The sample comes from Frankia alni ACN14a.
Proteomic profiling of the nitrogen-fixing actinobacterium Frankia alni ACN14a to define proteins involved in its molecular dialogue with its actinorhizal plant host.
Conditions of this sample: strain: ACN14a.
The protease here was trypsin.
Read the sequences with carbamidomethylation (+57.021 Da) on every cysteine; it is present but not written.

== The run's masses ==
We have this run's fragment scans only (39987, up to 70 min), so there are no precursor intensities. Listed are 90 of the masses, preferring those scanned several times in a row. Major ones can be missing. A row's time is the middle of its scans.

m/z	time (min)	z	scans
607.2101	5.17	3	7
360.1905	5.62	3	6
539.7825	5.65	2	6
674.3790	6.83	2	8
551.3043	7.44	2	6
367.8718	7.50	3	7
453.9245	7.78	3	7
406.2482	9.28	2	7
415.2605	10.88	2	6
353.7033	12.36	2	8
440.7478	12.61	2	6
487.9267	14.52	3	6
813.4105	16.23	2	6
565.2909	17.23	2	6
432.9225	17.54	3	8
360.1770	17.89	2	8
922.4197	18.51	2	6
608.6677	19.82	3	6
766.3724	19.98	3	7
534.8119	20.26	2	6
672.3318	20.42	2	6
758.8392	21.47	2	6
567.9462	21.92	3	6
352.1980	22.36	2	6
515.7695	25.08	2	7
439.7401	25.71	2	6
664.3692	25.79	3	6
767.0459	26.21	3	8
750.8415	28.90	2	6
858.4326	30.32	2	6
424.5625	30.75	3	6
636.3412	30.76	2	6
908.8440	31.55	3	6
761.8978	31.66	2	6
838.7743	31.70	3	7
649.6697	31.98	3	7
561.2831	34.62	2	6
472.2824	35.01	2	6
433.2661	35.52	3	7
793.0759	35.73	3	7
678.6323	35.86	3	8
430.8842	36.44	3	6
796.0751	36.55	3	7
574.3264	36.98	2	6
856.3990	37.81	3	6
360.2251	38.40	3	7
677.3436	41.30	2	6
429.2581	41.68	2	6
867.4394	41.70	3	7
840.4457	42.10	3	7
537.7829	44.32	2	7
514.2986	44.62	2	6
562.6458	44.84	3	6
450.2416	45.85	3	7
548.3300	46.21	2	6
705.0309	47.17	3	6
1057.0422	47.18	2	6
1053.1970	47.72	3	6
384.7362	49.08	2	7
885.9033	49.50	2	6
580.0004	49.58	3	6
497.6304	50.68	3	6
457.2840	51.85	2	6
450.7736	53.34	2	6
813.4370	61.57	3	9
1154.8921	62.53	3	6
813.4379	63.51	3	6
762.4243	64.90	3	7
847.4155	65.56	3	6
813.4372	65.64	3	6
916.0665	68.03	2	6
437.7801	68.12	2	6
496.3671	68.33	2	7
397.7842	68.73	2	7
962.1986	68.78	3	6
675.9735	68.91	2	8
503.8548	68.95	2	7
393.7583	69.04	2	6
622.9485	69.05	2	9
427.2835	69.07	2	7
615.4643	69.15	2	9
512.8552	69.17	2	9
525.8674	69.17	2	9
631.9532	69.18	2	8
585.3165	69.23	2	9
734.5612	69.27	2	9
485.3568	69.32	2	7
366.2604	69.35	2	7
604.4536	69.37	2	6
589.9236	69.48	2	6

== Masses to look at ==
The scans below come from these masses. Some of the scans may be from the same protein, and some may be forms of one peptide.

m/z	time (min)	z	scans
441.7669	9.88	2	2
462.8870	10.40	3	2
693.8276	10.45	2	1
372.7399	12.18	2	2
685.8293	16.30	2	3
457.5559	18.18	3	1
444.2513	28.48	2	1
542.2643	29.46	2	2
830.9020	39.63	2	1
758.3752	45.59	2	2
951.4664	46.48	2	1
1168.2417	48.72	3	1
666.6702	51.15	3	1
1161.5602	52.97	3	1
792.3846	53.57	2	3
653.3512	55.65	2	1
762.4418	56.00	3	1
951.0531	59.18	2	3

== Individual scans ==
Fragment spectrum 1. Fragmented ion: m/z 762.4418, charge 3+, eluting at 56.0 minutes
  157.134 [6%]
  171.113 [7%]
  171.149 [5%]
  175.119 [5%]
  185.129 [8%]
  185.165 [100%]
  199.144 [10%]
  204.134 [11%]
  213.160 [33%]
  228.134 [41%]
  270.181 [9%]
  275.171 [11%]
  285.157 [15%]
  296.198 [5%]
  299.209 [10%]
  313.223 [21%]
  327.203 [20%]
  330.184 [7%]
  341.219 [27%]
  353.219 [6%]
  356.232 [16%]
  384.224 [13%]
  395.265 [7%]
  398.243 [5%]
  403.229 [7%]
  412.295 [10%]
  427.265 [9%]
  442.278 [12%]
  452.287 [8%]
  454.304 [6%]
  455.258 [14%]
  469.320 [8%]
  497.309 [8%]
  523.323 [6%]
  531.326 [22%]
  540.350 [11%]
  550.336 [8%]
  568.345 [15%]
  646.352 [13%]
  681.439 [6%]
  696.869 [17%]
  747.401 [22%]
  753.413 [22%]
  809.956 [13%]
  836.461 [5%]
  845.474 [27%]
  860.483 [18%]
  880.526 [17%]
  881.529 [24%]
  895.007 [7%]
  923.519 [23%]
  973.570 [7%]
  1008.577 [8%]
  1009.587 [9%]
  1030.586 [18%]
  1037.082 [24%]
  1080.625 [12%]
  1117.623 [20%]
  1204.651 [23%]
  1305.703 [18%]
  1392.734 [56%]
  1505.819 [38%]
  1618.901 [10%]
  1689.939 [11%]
Interpretation: VLGGLGVAIISTSSGLLTDKQAGK (99%)
Protein: Small ribosomal subunit protein uS8 (rpsH, Q0RRQ7)
Marked peaks:
157.134 → internal AI-CO
171.113 → internal LG
185.129 → internal AI
185.165 → a2
204.134 → y2
213.160 → b2
228.134 → internal LGG
270.181 → b3
275.171 → y3
285.157 → internal GGLG
299.209 → a4
327.203 → b4
341.219 → internal LGGL
403.229 → y4
497.309 → b6
531.326 → y5
646.352 → y6
696.869 → y14^2
747.401 → y7
753.413 → y15^2
809.956 → y16^2
836.461 → y17-H2O^2
845.474 → y17^2
860.483 → y8
895.007 → y18^2
923.519 → y19^2
973.570 → y9
1008.577 → y21^2
1030.586 → y10
1037.082 → y22^2
1117.623 → y11
1204.651 → y12
1305.703 → y13
1392.734 → y14
1505.819 → y15
1618.901 → y16
1689.939 → y17

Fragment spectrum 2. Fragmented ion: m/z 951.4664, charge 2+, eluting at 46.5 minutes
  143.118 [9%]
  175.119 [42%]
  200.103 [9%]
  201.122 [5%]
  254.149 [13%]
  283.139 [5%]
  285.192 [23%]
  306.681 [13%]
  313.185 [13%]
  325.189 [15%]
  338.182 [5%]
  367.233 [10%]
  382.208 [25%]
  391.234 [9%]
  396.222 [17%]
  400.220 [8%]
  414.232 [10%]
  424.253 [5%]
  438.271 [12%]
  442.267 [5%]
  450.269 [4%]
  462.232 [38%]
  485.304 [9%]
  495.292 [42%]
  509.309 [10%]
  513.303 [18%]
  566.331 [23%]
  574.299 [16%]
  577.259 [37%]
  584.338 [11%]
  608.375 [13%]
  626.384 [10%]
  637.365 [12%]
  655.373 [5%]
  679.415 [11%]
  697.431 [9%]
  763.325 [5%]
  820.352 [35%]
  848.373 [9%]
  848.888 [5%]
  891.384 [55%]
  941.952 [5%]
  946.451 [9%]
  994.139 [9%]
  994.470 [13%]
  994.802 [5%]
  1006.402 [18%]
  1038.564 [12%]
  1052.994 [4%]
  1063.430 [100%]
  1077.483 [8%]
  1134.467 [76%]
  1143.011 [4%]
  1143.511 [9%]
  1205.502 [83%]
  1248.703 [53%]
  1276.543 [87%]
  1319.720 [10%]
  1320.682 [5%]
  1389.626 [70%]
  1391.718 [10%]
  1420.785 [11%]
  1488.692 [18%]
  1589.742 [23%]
Interpretation: AAGITVLAAAGDAGADDATDR (99%)
Protein: Serine-Carboxyl Peptidase (FRAAL0791, Q0RSK2)
Marked peaks:
175.119 → y1
200.103 → b3
201.122 → internal TV
285.192 → a4
313.185 → b4
396.222 → b5-H2O
414.232 → b5
462.232 → y4
495.292 → b6-H2O
513.303 → b6
577.259 → y5
608.375 → b7-H2O
626.384 → b7
679.415 → b8-H2O
697.431 → b8
763.325 → y7
820.352 → y8
891.384 → y9
1006.402 → y10
1063.430 → y11
1134.467 → y12
1205.502 → y13
1276.543 → y14
1389.626 → y15
1488.692 → y16
1589.742 → y17

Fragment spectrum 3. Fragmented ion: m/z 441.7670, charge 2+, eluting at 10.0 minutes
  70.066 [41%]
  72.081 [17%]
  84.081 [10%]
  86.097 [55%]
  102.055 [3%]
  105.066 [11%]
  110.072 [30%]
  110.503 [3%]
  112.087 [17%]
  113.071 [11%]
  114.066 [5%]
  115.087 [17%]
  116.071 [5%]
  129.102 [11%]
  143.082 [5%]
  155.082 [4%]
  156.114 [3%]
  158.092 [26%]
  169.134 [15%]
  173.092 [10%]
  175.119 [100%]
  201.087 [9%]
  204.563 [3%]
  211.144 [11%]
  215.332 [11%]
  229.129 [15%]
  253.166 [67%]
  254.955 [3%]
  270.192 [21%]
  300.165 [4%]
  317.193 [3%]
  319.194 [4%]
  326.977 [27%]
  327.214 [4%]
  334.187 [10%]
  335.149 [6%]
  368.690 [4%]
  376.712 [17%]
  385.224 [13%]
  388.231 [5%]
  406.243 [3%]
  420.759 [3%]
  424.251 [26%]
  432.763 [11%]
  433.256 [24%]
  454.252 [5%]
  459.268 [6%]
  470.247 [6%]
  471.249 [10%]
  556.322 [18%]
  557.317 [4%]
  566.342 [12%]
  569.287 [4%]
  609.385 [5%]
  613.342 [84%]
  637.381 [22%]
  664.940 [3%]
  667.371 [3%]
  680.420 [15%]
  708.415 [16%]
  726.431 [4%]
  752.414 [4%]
Interpretation: LRGPAAAAR (99%)
Protein: Serine-Carboxyl Peptidase (FRAAL0791, Q0RSK2)
Marked peaks:
70.066 → immonium P
86.097 → immonium L/I
112.087 → immonium R-NH3
115.087 → internal AA-CO
143.082 → internal AA
155.082 → internal GP
158.092 → y1-NH3
175.119 → y1
229.129 → y2-NH3
253.166 → b2-NH3
270.192 → b2
300.165 → y3-NH3
317.193 → y3
319.194 → b7^2
327.214 → b3
376.712 → y8-NH3^2
385.224 → y8^2
388.231 → y4
432.763 → precursor-H2O^2
433.256 → precursor-NH3^2
459.268 → y5
556.322 → y6
566.342 → b6
609.385 → a7
613.342 → y7
637.381 → b7
680.420 → a8
708.415 → b8
752.414 → y8-NH3

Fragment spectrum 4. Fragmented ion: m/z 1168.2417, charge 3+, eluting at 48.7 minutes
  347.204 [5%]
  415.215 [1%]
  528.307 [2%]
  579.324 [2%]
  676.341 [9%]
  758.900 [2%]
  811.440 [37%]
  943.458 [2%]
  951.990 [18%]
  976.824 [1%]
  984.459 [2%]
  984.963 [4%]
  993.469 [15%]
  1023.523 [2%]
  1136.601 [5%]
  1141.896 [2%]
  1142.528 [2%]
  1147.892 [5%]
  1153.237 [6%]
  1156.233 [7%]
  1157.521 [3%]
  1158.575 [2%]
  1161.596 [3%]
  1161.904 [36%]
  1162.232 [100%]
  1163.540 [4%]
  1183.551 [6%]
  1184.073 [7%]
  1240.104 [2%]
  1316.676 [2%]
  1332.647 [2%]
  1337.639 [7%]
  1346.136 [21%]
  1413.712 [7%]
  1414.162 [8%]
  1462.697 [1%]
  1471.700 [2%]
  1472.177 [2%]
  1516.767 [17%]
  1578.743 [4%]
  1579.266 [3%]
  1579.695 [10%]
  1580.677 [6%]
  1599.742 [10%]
Interpretation: unassigned

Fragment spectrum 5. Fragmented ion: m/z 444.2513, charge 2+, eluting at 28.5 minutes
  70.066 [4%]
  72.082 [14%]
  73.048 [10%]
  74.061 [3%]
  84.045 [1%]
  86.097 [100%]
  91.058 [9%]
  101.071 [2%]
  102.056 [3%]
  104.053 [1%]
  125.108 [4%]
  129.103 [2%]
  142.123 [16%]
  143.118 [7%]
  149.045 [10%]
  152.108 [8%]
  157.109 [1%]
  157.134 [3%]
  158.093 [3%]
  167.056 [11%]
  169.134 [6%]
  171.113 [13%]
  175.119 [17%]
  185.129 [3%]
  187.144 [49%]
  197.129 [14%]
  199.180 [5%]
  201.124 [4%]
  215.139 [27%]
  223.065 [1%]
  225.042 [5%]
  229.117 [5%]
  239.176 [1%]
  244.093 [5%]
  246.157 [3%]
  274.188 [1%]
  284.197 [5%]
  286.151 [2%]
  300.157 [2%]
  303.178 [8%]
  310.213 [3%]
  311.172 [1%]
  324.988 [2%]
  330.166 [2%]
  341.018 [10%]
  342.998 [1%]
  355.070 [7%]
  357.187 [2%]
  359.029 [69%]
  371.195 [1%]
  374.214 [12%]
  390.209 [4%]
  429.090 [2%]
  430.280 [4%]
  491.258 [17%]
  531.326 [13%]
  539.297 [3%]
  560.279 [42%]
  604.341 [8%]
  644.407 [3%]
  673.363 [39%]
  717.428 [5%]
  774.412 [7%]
Interpretation: LTLDAAGAR (99%)
Protein: Serine-Carboxyl Peptidase (FRAAL0791, Q0RSK2)
Marked peaks:
74.061 → immonium T
86.097 → immonium L/I
157.109 → y1-H2O
158.093 → y1-NH3
175.119 → y1
187.144 → a2
197.129 → b2-H2O
201.124 → internal LD-CO
215.139 → b2
229.117 → internal LD
246.157 → y2
286.151 → y3-NH3
300.157 → internal LDA
303.178 → y3
310.213 → b3-H2O
330.166 → internal TLD
357.187 → y4-NH3
371.195 → internal LDAA
374.214 → y4
560.279 → y6
673.363 → y7
774.412 → y8
Probable second peptide in the scan: VALITGGTR (2+), giving b2 171.113, b3 284.197, y4 390.209, y5 491.258, y6 604.341, y7 717.428

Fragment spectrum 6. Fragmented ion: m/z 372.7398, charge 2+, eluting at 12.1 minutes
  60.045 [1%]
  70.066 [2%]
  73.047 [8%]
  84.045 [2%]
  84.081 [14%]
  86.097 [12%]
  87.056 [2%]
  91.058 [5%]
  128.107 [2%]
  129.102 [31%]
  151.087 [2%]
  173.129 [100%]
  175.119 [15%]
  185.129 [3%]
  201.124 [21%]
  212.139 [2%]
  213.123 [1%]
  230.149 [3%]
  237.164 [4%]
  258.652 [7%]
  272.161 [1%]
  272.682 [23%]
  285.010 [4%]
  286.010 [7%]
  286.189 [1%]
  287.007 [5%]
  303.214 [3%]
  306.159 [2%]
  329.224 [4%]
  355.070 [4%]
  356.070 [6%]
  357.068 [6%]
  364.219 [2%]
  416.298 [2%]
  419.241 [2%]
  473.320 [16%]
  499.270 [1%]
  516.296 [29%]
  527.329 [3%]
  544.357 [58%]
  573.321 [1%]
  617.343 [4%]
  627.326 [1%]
Interpretation: SIAGIKR (99%)
Protein: Small ribosomal subunit protein uS8 (rpsH, Q0RRQ7)
Marked peaks:
60.045 → a1
84.081 → immonium K-NH3
86.097 → immonium L/I
173.129 → a2
175.119 → y1
185.129 → internal IA
201.124 → b2
237.164 → y4^2
272.161 → b3
272.682 → y5^2
286.189 → y2-NH3
303.214 → y2
329.224 → y6^2
416.298 → y3
473.320 → y4
527.329 → y5-NH3
544.357 → y5

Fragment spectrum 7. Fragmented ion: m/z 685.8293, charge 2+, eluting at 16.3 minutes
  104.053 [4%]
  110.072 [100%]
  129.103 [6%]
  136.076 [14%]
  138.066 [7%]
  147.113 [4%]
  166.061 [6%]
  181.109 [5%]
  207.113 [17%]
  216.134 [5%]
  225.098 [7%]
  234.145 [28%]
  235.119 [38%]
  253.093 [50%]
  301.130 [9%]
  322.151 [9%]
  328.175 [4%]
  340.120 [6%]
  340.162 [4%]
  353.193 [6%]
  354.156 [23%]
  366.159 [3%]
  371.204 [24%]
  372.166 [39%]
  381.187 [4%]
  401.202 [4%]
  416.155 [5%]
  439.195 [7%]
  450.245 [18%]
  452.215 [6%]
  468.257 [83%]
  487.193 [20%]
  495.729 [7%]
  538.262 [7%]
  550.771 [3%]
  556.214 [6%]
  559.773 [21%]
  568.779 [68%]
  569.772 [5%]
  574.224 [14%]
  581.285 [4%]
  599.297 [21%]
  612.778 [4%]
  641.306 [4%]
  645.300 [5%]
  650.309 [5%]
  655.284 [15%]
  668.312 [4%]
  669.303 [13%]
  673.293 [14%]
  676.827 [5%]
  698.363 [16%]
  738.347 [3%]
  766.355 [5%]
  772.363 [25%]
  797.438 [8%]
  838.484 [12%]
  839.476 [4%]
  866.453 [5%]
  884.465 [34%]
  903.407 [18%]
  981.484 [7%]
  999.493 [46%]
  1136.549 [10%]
Interpretation: AYHDSVVMPHSK (99%)
Protein: Small ribosomal subunit protein uS8 (rpsH, Q0RRQ7)
Marked peaks:
104.053 → immonium M
110.072 → immonium H
129.103 → y1-H2O
136.076 → immonium Y
147.113 → y1
207.113 → a2
216.134 → y2-H2O
225.098 → internal HS
234.145 → y2
235.119 → internal PH
253.093 → internal HD
301.130 → internal YH
322.151 → internal PHS
353.193 → y3-H2O
354.156 → b3-H2O
366.159 → internal MPH
371.204 → y3
372.166 → b3
401.202 → internal DSVV
416.155 → internal YHD
439.195 → internal HDSV
450.245 → y4-H2O
468.257 → y4
487.193 → b4
556.214 → b5-H2O
559.773 → y10-H2O^2
568.779 → y10^2
574.224 → b5
581.285 → y5-H2O
599.297 → y5
612.778 → b11^2
641.306 → y11-H2O^2
645.300 → a6
650.309 → y11^2
655.284 → b6-H2O
673.293 → b6
676.827 → precursor-H2O^2
698.363 → y6
772.363 → b7
797.438 → y7
866.453 → y8-H2O
884.465 → y8
903.407 → b8
981.484 → y9-H2O
999.493 → y9
1136.549 → y10

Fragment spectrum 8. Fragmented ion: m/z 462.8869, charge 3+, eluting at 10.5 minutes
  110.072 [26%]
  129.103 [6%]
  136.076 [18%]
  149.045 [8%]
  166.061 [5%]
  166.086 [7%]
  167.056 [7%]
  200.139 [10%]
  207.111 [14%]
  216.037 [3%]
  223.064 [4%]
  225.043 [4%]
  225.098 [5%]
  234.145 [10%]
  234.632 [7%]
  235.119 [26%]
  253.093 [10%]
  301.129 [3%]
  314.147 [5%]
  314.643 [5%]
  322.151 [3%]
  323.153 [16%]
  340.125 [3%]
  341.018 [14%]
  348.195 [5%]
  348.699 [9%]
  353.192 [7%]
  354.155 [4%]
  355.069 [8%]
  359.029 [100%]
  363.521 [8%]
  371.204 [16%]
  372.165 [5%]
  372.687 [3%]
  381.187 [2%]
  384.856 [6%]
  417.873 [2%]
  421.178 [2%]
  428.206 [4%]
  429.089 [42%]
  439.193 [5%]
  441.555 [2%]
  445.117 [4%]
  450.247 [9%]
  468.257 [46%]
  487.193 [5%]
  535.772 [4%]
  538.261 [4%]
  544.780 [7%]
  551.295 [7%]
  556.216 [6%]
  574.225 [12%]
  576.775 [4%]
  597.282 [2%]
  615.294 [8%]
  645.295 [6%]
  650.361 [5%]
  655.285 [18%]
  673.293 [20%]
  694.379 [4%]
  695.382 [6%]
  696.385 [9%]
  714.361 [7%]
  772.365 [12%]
Against scan 7, this peptide measures about 15.99 Da heavier. The peaks in common include that scan's b3, b4, b5, b6, b7, y2, y3 and y4. Moved by the same mass, divided by the ion's charge: scan 7's y5 to 615.294, y6 to 714.361, y10^2 to 576.775.
Interpretation: AYHDSVVM(ox)PHSK (99%)
Protein: Small ribosomal subunit protein uS8 (rpsH, Q0RRQ7)
Marked peaks:
110.072 → immonium H
129.103 → y1-H2O
136.076 → immonium Y
207.111 → a2
234.145 → y2
234.632 → y4^2
322.151 → internal PHS
340.125 → internal HDS
353.192 → y3-H2O
354.155 → b3-H2O
371.204 → y3
372.165 → b3
384.856 → y10^3
439.193 → internal HDSV
441.555 → precursor-CH4SO^3
450.247 → y4-H2O
468.257 → y4
487.193 → b4
544.780 → y10-CH4SO^2
551.295 → y5-CH4SO
556.216 → b5-H2O
574.225 → b5
576.775 → y10^2
597.282 → y5-H2O
615.294 → y5
645.295 → a6
650.361 → y6-CH4SO
655.285 → b6-H2O
673.293 → b6
714.361 → y6
772.365 → b7

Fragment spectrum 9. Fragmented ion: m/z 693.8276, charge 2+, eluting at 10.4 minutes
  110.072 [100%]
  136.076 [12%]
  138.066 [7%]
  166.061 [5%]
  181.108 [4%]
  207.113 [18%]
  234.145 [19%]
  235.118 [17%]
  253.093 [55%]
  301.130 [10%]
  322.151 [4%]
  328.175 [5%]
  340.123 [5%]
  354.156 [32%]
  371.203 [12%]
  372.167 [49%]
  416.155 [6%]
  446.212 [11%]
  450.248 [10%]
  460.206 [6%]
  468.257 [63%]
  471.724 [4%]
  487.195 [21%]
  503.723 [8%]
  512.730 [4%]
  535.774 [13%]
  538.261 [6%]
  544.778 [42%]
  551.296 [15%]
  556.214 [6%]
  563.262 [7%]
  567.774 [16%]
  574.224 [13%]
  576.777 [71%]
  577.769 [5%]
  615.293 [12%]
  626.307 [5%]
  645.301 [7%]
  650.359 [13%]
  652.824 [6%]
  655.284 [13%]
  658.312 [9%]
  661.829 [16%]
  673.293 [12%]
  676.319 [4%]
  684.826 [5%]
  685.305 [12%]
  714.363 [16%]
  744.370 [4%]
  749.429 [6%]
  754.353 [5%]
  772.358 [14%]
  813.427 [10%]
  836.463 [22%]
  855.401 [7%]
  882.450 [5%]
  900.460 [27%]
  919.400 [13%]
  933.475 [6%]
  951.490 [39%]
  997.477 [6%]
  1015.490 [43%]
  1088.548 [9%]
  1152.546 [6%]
Same neutral mass as scan 8, in a different charge state and at about the same time. Recurring here: that scan's b6, b7, y2, y3, y4, y5, y6 and y10^2.
Interpretation: AYHDSVVM(ox)PHSK (99%)
Protein: Small ribosomal subunit protein uS8 (rpsH, Q0RRQ7)
Marked peaks:
110.072 → immonium H
136.076 → immonium Y
207.113 → a2
234.145 → y2
235.118 → internal PH
253.093 → internal HD
301.130 → internal YH
322.151 → internal PHS
340.123 → internal HDS
354.156 → b3-H2O
371.203 → y3
372.167 → b3
416.155 → internal YHD
450.248 → y4-H2O
460.206 → b8^2
468.257 → y4
487.195 → b4
544.778 → y10-CH4SO^2
551.296 → y5-CH4SO
556.214 → b5-H2O
567.774 → y10-H2O^2
574.224 → b5
576.777 → y10^2
615.293 → y5
626.307 → y11-CH4SO^2
645.301 → a6
650.359 → y6-CH4SO
655.284 → b6-H2O
658.312 → y11^2
661.829 → precursor-CH4SO^2
673.293 → b6
684.826 → precursor-H2O^2
714.363 → y6
744.370 → a7
749.429 → y7-CH4SO
754.353 → b7-H2O
772.358 → b7
813.427 → y7
836.463 → y8-CH4SO
855.401 → b8-CH4SO
882.450 → y8-H2O
900.460 → y8
919.400 → b8
951.490 → y9-CH4SO
997.477 → y9-H2O
1015.490 → y9
1088.548 → y10-CH4SO
1152.546 → y10

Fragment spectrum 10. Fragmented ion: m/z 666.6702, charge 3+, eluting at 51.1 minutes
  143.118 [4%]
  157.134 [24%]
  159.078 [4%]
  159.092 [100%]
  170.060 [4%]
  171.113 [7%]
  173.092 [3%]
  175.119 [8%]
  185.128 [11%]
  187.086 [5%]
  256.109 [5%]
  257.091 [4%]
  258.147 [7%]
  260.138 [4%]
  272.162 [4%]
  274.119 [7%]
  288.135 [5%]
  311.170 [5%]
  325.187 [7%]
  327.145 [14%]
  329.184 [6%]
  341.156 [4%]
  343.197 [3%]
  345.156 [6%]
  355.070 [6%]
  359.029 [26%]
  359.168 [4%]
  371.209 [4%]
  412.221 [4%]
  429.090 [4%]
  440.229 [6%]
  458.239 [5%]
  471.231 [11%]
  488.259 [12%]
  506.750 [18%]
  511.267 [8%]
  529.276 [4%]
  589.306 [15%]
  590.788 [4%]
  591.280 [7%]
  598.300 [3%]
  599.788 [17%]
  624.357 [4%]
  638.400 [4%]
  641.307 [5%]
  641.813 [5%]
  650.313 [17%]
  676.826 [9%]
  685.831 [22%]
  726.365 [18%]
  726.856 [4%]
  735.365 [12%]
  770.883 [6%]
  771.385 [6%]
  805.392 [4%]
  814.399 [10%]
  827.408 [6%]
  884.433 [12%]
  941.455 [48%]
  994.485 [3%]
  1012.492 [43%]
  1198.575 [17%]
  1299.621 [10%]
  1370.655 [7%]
Interpretation: ALWSAVATWAGGTHTGANAR (99%)
Protein: Serine-Carboxyl Peptidase (FRAAL0791, Q0RSK2)
Marked peaks:
143.118 → internal AV-CO
157.134 → a2
159.078 → internal SA
159.092 → immonium W
171.113 → internal AV
173.092 → internal AT
175.119 → y1
185.128 → b2
256.109 → internal WS-H2O
258.147 → internal SAV
260.138 → internal TW-CO
272.162 → internal VAT
274.119 → internal WS
288.135 → internal TW
327.145 → internal WSA-H2O
329.184 → internal SAVA
343.197 → internal AVAT
345.156 → internal WSA
371.209 → b3
440.229 → b4-H2O
458.239 → b4
471.231 → y10^2
488.259 → y5
506.750 → y11^2
511.267 → b5-H2O
529.276 → b5
589.306 → y6
590.788 → y12-H2O^2
591.280 → y12-NH3^2
599.788 → y12^2
641.307 → y13-H2O^2
641.813 → y13-H2O^2 M+1
650.313 → y13^2
676.826 → y14-H2O^2
685.831 → y14^2
726.365 → y7
726.856 → y15-NH3^2
735.365 → y15^2
770.883 → y16^2
771.385 → y16^2 M+1
805.392 → y17-H2O^2
814.399 → y17^2
827.408 → y8
884.433 → y9
941.455 → y10
994.485 → y11-H2O
1012.492 → y11
1198.575 → y12
1299.621 → y13
1370.655 → y14

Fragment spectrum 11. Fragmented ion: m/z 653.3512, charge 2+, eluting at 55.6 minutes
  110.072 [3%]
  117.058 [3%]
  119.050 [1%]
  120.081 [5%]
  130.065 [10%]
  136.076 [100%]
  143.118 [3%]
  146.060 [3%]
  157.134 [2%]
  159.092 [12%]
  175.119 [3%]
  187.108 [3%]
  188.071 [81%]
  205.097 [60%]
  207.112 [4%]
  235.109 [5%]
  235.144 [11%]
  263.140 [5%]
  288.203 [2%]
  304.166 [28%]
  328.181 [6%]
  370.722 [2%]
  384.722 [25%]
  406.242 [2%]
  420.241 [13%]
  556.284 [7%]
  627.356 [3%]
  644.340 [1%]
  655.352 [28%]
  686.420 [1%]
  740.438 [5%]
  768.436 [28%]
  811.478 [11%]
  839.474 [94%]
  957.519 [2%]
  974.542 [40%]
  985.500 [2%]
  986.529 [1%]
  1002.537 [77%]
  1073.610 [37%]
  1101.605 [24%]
Interpretation: RGVGGEVLAYVW (99%)
Protein: Small ribosomal subunit protein uS8 (rpsH, Q0RRQ7)
Marked peaks:
136.076 → immonium Y
159.092 → immonium W
205.097 → y1
207.112 → internal AY-CO
235.109 → internal AY
235.144 → internal YV-CO
263.140 → internal YV
304.166 → y2
328.181 → b7^2
384.722 → b8^2
420.241 → b9^2
556.284 → b6
627.356 → a7
644.340 → precursor-H2O^2
655.352 → b7
740.438 → a8
768.436 → b8
811.478 → a9
839.474 → b9
974.542 → a10
1002.537 → b10
1073.610 → a11
1101.605 → b11

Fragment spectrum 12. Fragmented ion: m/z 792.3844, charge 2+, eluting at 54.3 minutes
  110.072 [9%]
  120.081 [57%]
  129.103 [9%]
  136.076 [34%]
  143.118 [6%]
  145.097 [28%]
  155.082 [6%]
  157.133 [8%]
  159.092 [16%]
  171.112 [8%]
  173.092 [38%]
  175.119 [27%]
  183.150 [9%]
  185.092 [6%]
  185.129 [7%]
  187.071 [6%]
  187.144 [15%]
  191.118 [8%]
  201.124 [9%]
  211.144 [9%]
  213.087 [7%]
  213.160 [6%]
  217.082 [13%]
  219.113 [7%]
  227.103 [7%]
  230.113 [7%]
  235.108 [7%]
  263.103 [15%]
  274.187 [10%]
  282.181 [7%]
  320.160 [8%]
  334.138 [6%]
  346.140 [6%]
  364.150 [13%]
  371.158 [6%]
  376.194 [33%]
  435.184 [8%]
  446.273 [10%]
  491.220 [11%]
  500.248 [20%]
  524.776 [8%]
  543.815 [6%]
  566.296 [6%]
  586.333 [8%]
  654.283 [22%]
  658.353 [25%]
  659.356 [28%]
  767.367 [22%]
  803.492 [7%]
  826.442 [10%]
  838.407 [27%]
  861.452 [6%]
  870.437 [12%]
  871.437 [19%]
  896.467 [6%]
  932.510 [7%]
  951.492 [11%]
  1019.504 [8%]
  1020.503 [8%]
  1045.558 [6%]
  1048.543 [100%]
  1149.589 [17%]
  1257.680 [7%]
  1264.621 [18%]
Interpretation: TAFDTPLALYDSGGR (90%)
Protein: Serine-Carboxyl Peptidase (FRAAL0791, Q0RSK2)
Marked peaks:
120.081 → immonium F
136.076 → immonium Y
145.097 → a2
155.082 → b2-H2O
157.133 → internal LA-CO
173.092 → b2
175.119 → y1
183.150 → internal PL-CO
185.129 → internal LA
191.118 → internal AF-CO
211.144 → internal PL
217.082 → internal DT
219.113 → internal AF
235.108 → internal FD-CO
263.103 → internal FD
282.181 → internal PLA
320.160 → b3
334.138 → internal AFD
346.140 → internal FDT-H2O
364.150 → internal FDT
376.194 → y4
435.184 → b4
491.220 → y5
524.776 → y10^2
566.296 → y11-H2O^2
654.283 → y6
767.367 → y7
838.407 → y8
951.492 → y9
1048.543 → y10
1149.589 → y11
1264.621 → y12

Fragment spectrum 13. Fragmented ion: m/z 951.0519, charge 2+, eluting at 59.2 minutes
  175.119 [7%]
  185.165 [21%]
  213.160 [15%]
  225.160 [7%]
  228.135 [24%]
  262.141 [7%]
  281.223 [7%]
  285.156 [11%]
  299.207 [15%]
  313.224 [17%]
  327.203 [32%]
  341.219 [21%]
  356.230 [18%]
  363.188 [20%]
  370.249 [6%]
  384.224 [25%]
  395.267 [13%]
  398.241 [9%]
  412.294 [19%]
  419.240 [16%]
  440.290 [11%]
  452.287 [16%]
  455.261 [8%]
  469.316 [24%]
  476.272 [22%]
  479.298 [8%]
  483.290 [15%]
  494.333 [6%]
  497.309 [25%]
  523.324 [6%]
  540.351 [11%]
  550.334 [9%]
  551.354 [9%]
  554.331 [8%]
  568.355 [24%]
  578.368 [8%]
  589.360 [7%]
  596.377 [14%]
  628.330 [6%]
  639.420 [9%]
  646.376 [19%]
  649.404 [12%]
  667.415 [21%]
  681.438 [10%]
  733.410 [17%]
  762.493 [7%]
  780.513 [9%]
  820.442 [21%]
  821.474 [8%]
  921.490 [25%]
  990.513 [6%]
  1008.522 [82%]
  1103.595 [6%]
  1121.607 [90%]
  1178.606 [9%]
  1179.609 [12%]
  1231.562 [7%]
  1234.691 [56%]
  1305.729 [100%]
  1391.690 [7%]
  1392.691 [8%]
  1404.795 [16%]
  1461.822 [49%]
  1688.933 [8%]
Against scan 1, the neutral mass is about 384.21 Da lighter. Recurring here: that scan's b2, b4 and b6. Shifted by that mass: scan 1's y6 to 262.141 (y2 here), y7 to 363.188 (y3 here), y8 to 476.272 (y4 here), y9 to 589.360 (y5 here), y10 to 646.376 (y6 here).
Interpretation: VLGGLGVAIISTSSGLLTDK (99%)
Protein: Small ribosomal subunit protein uS8 (rpsH, Q0RRQ7)
Marked peaks:
185.165 → a2
213.160 → b2
228.135 → internal LGG
262.141 → y2
285.156 → internal GGLG
299.207 → a4
327.203 → b4
341.219 → internal LGGL
363.188 → y3
412.294 → a5
440.290 → b5
469.316 → a6
476.272 → y4
479.298 → b6-H2O
497.309 → b6
578.368 → b7-H2O
589.360 → y5
596.377 → b7
639.420 → a8
646.376 → y6
649.404 → b8-H2O
667.415 → b8
733.410 → y7
762.493 → b9-H2O
820.442 → y8
921.490 → y9
990.513 → y10-H2O
1008.522 → y10
1103.595 → y11-H2O
1121.607 → y11
1234.691 → y12
1305.729 → y13
1404.795 → y14
1461.822 → y15
1688.933 → y18

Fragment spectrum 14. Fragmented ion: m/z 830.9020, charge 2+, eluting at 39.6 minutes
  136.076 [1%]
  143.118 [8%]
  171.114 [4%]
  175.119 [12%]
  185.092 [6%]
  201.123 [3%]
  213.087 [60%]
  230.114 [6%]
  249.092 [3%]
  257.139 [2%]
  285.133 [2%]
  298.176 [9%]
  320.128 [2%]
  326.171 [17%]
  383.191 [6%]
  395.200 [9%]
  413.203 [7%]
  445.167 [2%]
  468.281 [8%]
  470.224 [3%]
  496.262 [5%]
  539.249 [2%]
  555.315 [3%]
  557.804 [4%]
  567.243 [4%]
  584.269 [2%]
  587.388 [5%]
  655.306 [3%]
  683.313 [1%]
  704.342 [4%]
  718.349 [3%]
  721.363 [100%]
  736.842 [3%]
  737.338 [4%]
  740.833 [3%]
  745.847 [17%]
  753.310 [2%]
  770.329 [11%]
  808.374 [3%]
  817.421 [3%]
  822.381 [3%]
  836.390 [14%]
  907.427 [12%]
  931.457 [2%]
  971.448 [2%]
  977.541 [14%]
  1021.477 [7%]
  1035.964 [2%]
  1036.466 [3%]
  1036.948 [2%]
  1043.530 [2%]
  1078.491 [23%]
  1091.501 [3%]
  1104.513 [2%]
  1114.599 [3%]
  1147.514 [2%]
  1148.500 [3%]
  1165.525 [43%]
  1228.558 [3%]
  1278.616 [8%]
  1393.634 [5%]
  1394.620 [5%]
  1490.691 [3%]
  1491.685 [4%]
Interpretation: GLPDISGNADPQTGYR (99%)
Protein: Serine-Carboxyl Peptidase (FRAAL0791, Q0RSK2)
Marked peaks:
136.076 → immonium Y
143.118 → a2
171.114 → b2
175.119 → y1
185.092 → internal PD-CO
201.123 → internal IS
213.087 → internal PD
230.114 → internal QT
326.171 → internal LPD
383.191 → b4
395.200 → y3
413.203 → internal PDIS
470.224 → internal PDISG
584.269 → internal PDISGN
704.342 → y6-NH3
721.363 → y6
736.842 → y14-H2O^2
737.338 → y14-H2O^2 M+1
745.847 → y14^2
822.381 → precursor-NH3^2
836.390 → y7
907.427 → y8
1021.477 → y9
1078.491 → y10
1147.514 → y11-H2O
1165.525 → y11
1278.616 → y12
1393.634 → y13
1490.691 → y14
1491.685 → y14 M+1

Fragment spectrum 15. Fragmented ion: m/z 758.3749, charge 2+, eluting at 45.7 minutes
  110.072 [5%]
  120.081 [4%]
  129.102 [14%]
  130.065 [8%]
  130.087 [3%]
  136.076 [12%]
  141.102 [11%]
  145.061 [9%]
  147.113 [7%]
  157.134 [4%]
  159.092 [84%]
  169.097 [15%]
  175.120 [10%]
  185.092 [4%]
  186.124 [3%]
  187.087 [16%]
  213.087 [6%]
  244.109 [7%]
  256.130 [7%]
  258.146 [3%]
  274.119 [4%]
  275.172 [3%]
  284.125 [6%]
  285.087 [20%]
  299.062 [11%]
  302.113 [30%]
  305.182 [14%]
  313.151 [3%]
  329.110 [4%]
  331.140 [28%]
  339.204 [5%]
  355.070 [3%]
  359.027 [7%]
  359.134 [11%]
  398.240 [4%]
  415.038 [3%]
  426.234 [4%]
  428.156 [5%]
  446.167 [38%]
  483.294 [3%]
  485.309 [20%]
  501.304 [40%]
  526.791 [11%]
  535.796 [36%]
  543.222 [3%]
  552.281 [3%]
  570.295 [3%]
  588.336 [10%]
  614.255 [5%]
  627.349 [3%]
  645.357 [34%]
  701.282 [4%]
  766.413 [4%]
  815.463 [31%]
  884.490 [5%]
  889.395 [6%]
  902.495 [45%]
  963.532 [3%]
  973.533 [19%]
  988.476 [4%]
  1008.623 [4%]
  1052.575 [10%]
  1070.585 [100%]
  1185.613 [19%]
Interpretation: SGWDPASGLGSPVGTK (99%)
Protein: Serine-Carboxyl Peptidase (FRAAL0791, Q0RSK2)
Marked peaks:
129.102 → y1-H2O
130.087 → y1-NH3
141.102 → internal PA-CO
145.061 → b2
147.113 → y1
159.092 → immonium W
169.097 → internal PA
185.092 → internal SP
213.087 → internal DP
244.109 → internal GW
256.130 → internal PAS
258.146 → internal SGL
274.119 → internal WD-CO
284.125 → internal DPA
302.113 → internal WD
305.182 → y3
313.151 → internal PASG
331.140 → b3
359.134 → internal GWD
426.234 → internal PASGL
428.156 → b4-H2O
446.167 → b4
483.294 → y5-H2O
501.304 → y5
526.791 → y12-H2O^2
535.796 → y12^2
543.222 → b5
588.336 → y6
614.255 → b6
627.349 → y7-H2O
645.357 → y7
815.463 → y9
884.490 → y10-H2O
902.495 → y10
973.533 → y11
1052.575 → y12-H2O
1070.585 → y12
1185.613 → y13

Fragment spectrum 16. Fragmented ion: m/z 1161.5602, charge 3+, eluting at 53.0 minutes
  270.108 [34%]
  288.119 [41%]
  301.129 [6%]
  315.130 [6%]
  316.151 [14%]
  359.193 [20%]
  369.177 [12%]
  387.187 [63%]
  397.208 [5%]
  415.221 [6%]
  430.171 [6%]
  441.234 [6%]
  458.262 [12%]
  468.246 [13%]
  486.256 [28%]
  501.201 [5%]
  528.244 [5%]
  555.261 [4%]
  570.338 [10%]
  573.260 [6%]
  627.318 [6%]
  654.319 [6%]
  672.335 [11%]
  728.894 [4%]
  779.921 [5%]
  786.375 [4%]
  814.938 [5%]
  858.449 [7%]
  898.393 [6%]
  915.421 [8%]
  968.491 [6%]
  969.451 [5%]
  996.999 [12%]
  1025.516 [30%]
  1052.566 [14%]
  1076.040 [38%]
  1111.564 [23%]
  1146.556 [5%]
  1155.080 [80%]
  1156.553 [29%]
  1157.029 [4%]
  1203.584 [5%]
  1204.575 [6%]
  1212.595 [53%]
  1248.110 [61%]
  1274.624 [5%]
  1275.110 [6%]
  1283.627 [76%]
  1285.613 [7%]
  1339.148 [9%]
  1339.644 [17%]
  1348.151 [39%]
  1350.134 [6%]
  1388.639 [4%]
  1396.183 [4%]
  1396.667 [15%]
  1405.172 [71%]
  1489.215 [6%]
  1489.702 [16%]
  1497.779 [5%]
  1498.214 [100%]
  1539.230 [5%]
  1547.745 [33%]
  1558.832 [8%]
Interpretation: ASEVVWNEAADSATGGGYSATFTRPAWQPAAVGR with an M+2 precursor (99%)
Protein: Serine-Carboxyl Peptidase (FRAAL0791, Q0RSK2)
Marked peaks:
270.108 → b3-H2O
288.119 → b3
301.129 → internal WN
315.130 → internal NEA
316.151 → internal SEV
359.193 → a4
369.177 → b4-H2O
387.187 → b4
415.221 → internal SEVV
430.171 → internal WNE
458.262 → a5
468.246 → b5-H2O
486.256 → b5
570.338 → y6
654.319 → b6-H2O
672.335 → b6
728.894 → y13^2
786.375 → b7
814.938 → y15^2
858.449 → y16^2
898.393 → b8-NH3
915.421 → b8
968.491 → y18^2
996.999 → y19^2
1025.516 → y20^2
1052.566 → y10
1076.040 → y21^2
1111.564 → y22^2
1146.556 → y23-NH3^2
1155.080 → y23^2
1203.584 → y24-H2O^2
1212.595 → y24^2
1248.110 → y25^2
1274.624 → y26-H2O^2
1275.110 → y26-NH3^2
1283.627 → y26^2
1339.148 → y27-H2O^2
1339.644 → y27-NH3^2
1348.151 → y27^2
1396.667 → y28-NH3^2
1405.172 → y28^2
1489.215 → y29-H2O^2
1489.702 → y29-NH3^2
1498.214 → y29^2
1539.230 → y30-NH3^2
1547.745 → y30^2

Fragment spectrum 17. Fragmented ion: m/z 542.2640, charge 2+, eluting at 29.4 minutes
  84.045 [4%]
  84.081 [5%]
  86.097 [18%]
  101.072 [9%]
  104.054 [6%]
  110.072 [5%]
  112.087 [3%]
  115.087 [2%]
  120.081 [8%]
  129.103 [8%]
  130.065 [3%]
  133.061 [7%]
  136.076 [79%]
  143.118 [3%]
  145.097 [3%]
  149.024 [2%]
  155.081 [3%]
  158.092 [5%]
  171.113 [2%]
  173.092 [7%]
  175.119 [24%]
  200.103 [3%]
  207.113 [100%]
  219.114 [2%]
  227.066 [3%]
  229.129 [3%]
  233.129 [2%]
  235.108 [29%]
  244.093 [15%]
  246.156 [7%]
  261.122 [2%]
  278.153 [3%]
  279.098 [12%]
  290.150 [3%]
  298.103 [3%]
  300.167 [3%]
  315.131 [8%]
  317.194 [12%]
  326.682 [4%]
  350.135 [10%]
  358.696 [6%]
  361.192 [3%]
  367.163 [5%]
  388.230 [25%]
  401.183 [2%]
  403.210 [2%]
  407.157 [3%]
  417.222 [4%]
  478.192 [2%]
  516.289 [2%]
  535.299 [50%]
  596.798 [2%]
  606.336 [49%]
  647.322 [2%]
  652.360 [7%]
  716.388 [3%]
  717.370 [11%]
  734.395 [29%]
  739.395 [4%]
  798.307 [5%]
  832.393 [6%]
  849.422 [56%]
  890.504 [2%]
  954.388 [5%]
Interpretation: AYDQAFAAAR (99%)
Protein: Serine-Carboxyl Peptidase (FRAAL0791, Q0RSK2)
Marked peaks:
84.045 → immonium Q-NH3
101.072 → immonium Q
112.087 → immonium R-NH3
120.081 → immonium F
136.076 → immonium Y
158.092 → y1-NH3
175.119 → y1
200.103 → internal QA
207.113 → a2
219.114 → internal AF
229.129 → y2-NH3
235.108 → b2
244.093 → internal DQ
246.156 → y2
279.098 → internal YD
290.150 → internal AFA
300.167 → y3-NH3
315.131 → internal DQA
317.194 → y3
350.135 → b3
388.230 → y4
407.157 → internal YDQ
478.192 → b4
535.299 → y5
606.336 → y6
717.370 → y7-NH3
734.395 → y7
832.393 → y8-NH3
849.422 → y8

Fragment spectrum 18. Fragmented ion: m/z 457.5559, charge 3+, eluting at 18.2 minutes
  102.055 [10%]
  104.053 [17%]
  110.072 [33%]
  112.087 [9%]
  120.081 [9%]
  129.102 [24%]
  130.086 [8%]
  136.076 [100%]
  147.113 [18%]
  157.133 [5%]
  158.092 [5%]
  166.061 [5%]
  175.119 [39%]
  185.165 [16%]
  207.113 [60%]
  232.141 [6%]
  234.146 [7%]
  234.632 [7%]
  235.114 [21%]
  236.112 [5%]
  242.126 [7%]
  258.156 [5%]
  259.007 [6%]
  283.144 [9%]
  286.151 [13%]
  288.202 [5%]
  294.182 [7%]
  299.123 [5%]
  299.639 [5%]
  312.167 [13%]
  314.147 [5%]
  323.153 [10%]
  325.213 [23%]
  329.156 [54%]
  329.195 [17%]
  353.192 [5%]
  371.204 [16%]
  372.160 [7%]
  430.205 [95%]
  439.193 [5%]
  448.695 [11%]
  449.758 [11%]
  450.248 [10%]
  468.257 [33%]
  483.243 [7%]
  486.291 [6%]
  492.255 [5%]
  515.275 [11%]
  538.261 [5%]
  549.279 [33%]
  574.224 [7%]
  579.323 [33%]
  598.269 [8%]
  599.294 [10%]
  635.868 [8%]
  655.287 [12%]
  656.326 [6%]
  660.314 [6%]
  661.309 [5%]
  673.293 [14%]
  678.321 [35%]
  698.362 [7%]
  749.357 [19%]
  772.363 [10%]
Same neutral mass as scan 7, in a different charge state, but 2 min later. Shared peaks include that scan's b6, b7, y1, y2, y3, y4, y5 and y6.
Interpretation: AYHDSVVMPHSK (99%)
Protein: Small ribosomal subunit protein uS8 (rpsH, Q0RRQ7)
Marked peaks:
104.053 → immonium M
110.072 → immonium H
129.102 → y1-H2O
130.086 → y1-NH3
136.076 → immonium Y
147.113 → y1
207.113 → a2
234.146 → y2
234.632 → y4^2
353.192 → y3-H2O
371.204 → y3
439.193 → internal HDSV
450.248 → y4-H2O
468.257 → y4
574.224 → b5
599.294 → y5
655.287 → b6-H2O
673.293 → b6
698.362 → y6
772.363 → b7

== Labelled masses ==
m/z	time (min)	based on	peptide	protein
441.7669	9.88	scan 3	LRGPAAAAR	Serine-Carboxyl Peptidase (Q0RSK2)
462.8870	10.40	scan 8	AYHDSVVM(ox)PHSK	rpsH
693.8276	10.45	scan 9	AYHDSVVM(ox)PHSK	rpsH
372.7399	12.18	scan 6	SIAGIKR	rpsH
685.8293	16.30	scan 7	AYHDSVVMPHSK	rpsH
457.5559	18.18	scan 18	AYHDSVVMPHSK	rpsH
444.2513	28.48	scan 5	LTLDAAGAR	Serine-Carboxyl Peptidase (Q0RSK2)
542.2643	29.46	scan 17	AYDQAFAAAR	Serine-Carboxyl Peptidase (Q0RSK2)
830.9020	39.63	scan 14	GLPDISGNADPQTGYR	Serine-Carboxyl Peptidase (Q0RSK2)
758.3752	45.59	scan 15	SGWDPASGLGSPVGTK	Serine-Carboxyl Peptidase (Q0RSK2)
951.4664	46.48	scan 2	AAGITVLAAAGDAGADDATDR	Serine-Carboxyl Peptidase (Q0RSK2)
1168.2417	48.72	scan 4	unknown	-
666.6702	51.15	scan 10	ALWSAVATWAGGTHTGANAR	Serine-Carboxyl Peptidase (Q0RSK2)
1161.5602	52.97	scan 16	ASEVVWNEAADSATGGGYSATFTRPAWQPAAVGR with an M+2 precursor	Serine-Carboxyl Peptidase (Q0RSK2)
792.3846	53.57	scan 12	TAFDTPLALYDSGGR	Serine-Carboxyl Peptidase (Q0RSK2)
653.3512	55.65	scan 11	RGVGGEVLAYVW	rpsH
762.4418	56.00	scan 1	VLGGLGVAIISTSSGLLTDKQAGK	rpsH
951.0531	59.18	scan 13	VLGGLGVAIISTSSGLLTDK	rpsH

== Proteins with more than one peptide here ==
- Scans 1, 6, 7, 8, 9, 11, 13 and 18: 5 peptides of Small ribosomal subunit protein uS8 (rpsH, Q0RRQ7). These scans cover residues 20-31, 77-83 and 101-136 of its 136 residues.
- Scans 2, 3, 5, 10, 12, 14, 15, 16 and 17: 9 peptides of Serine-Carboxyl Peptidase (FRAAL0791, Q0RSK2). These scans cover residues 72-95, 275-305, 325-367, 370-385, 449-464 and 510-529 of its 544 residues.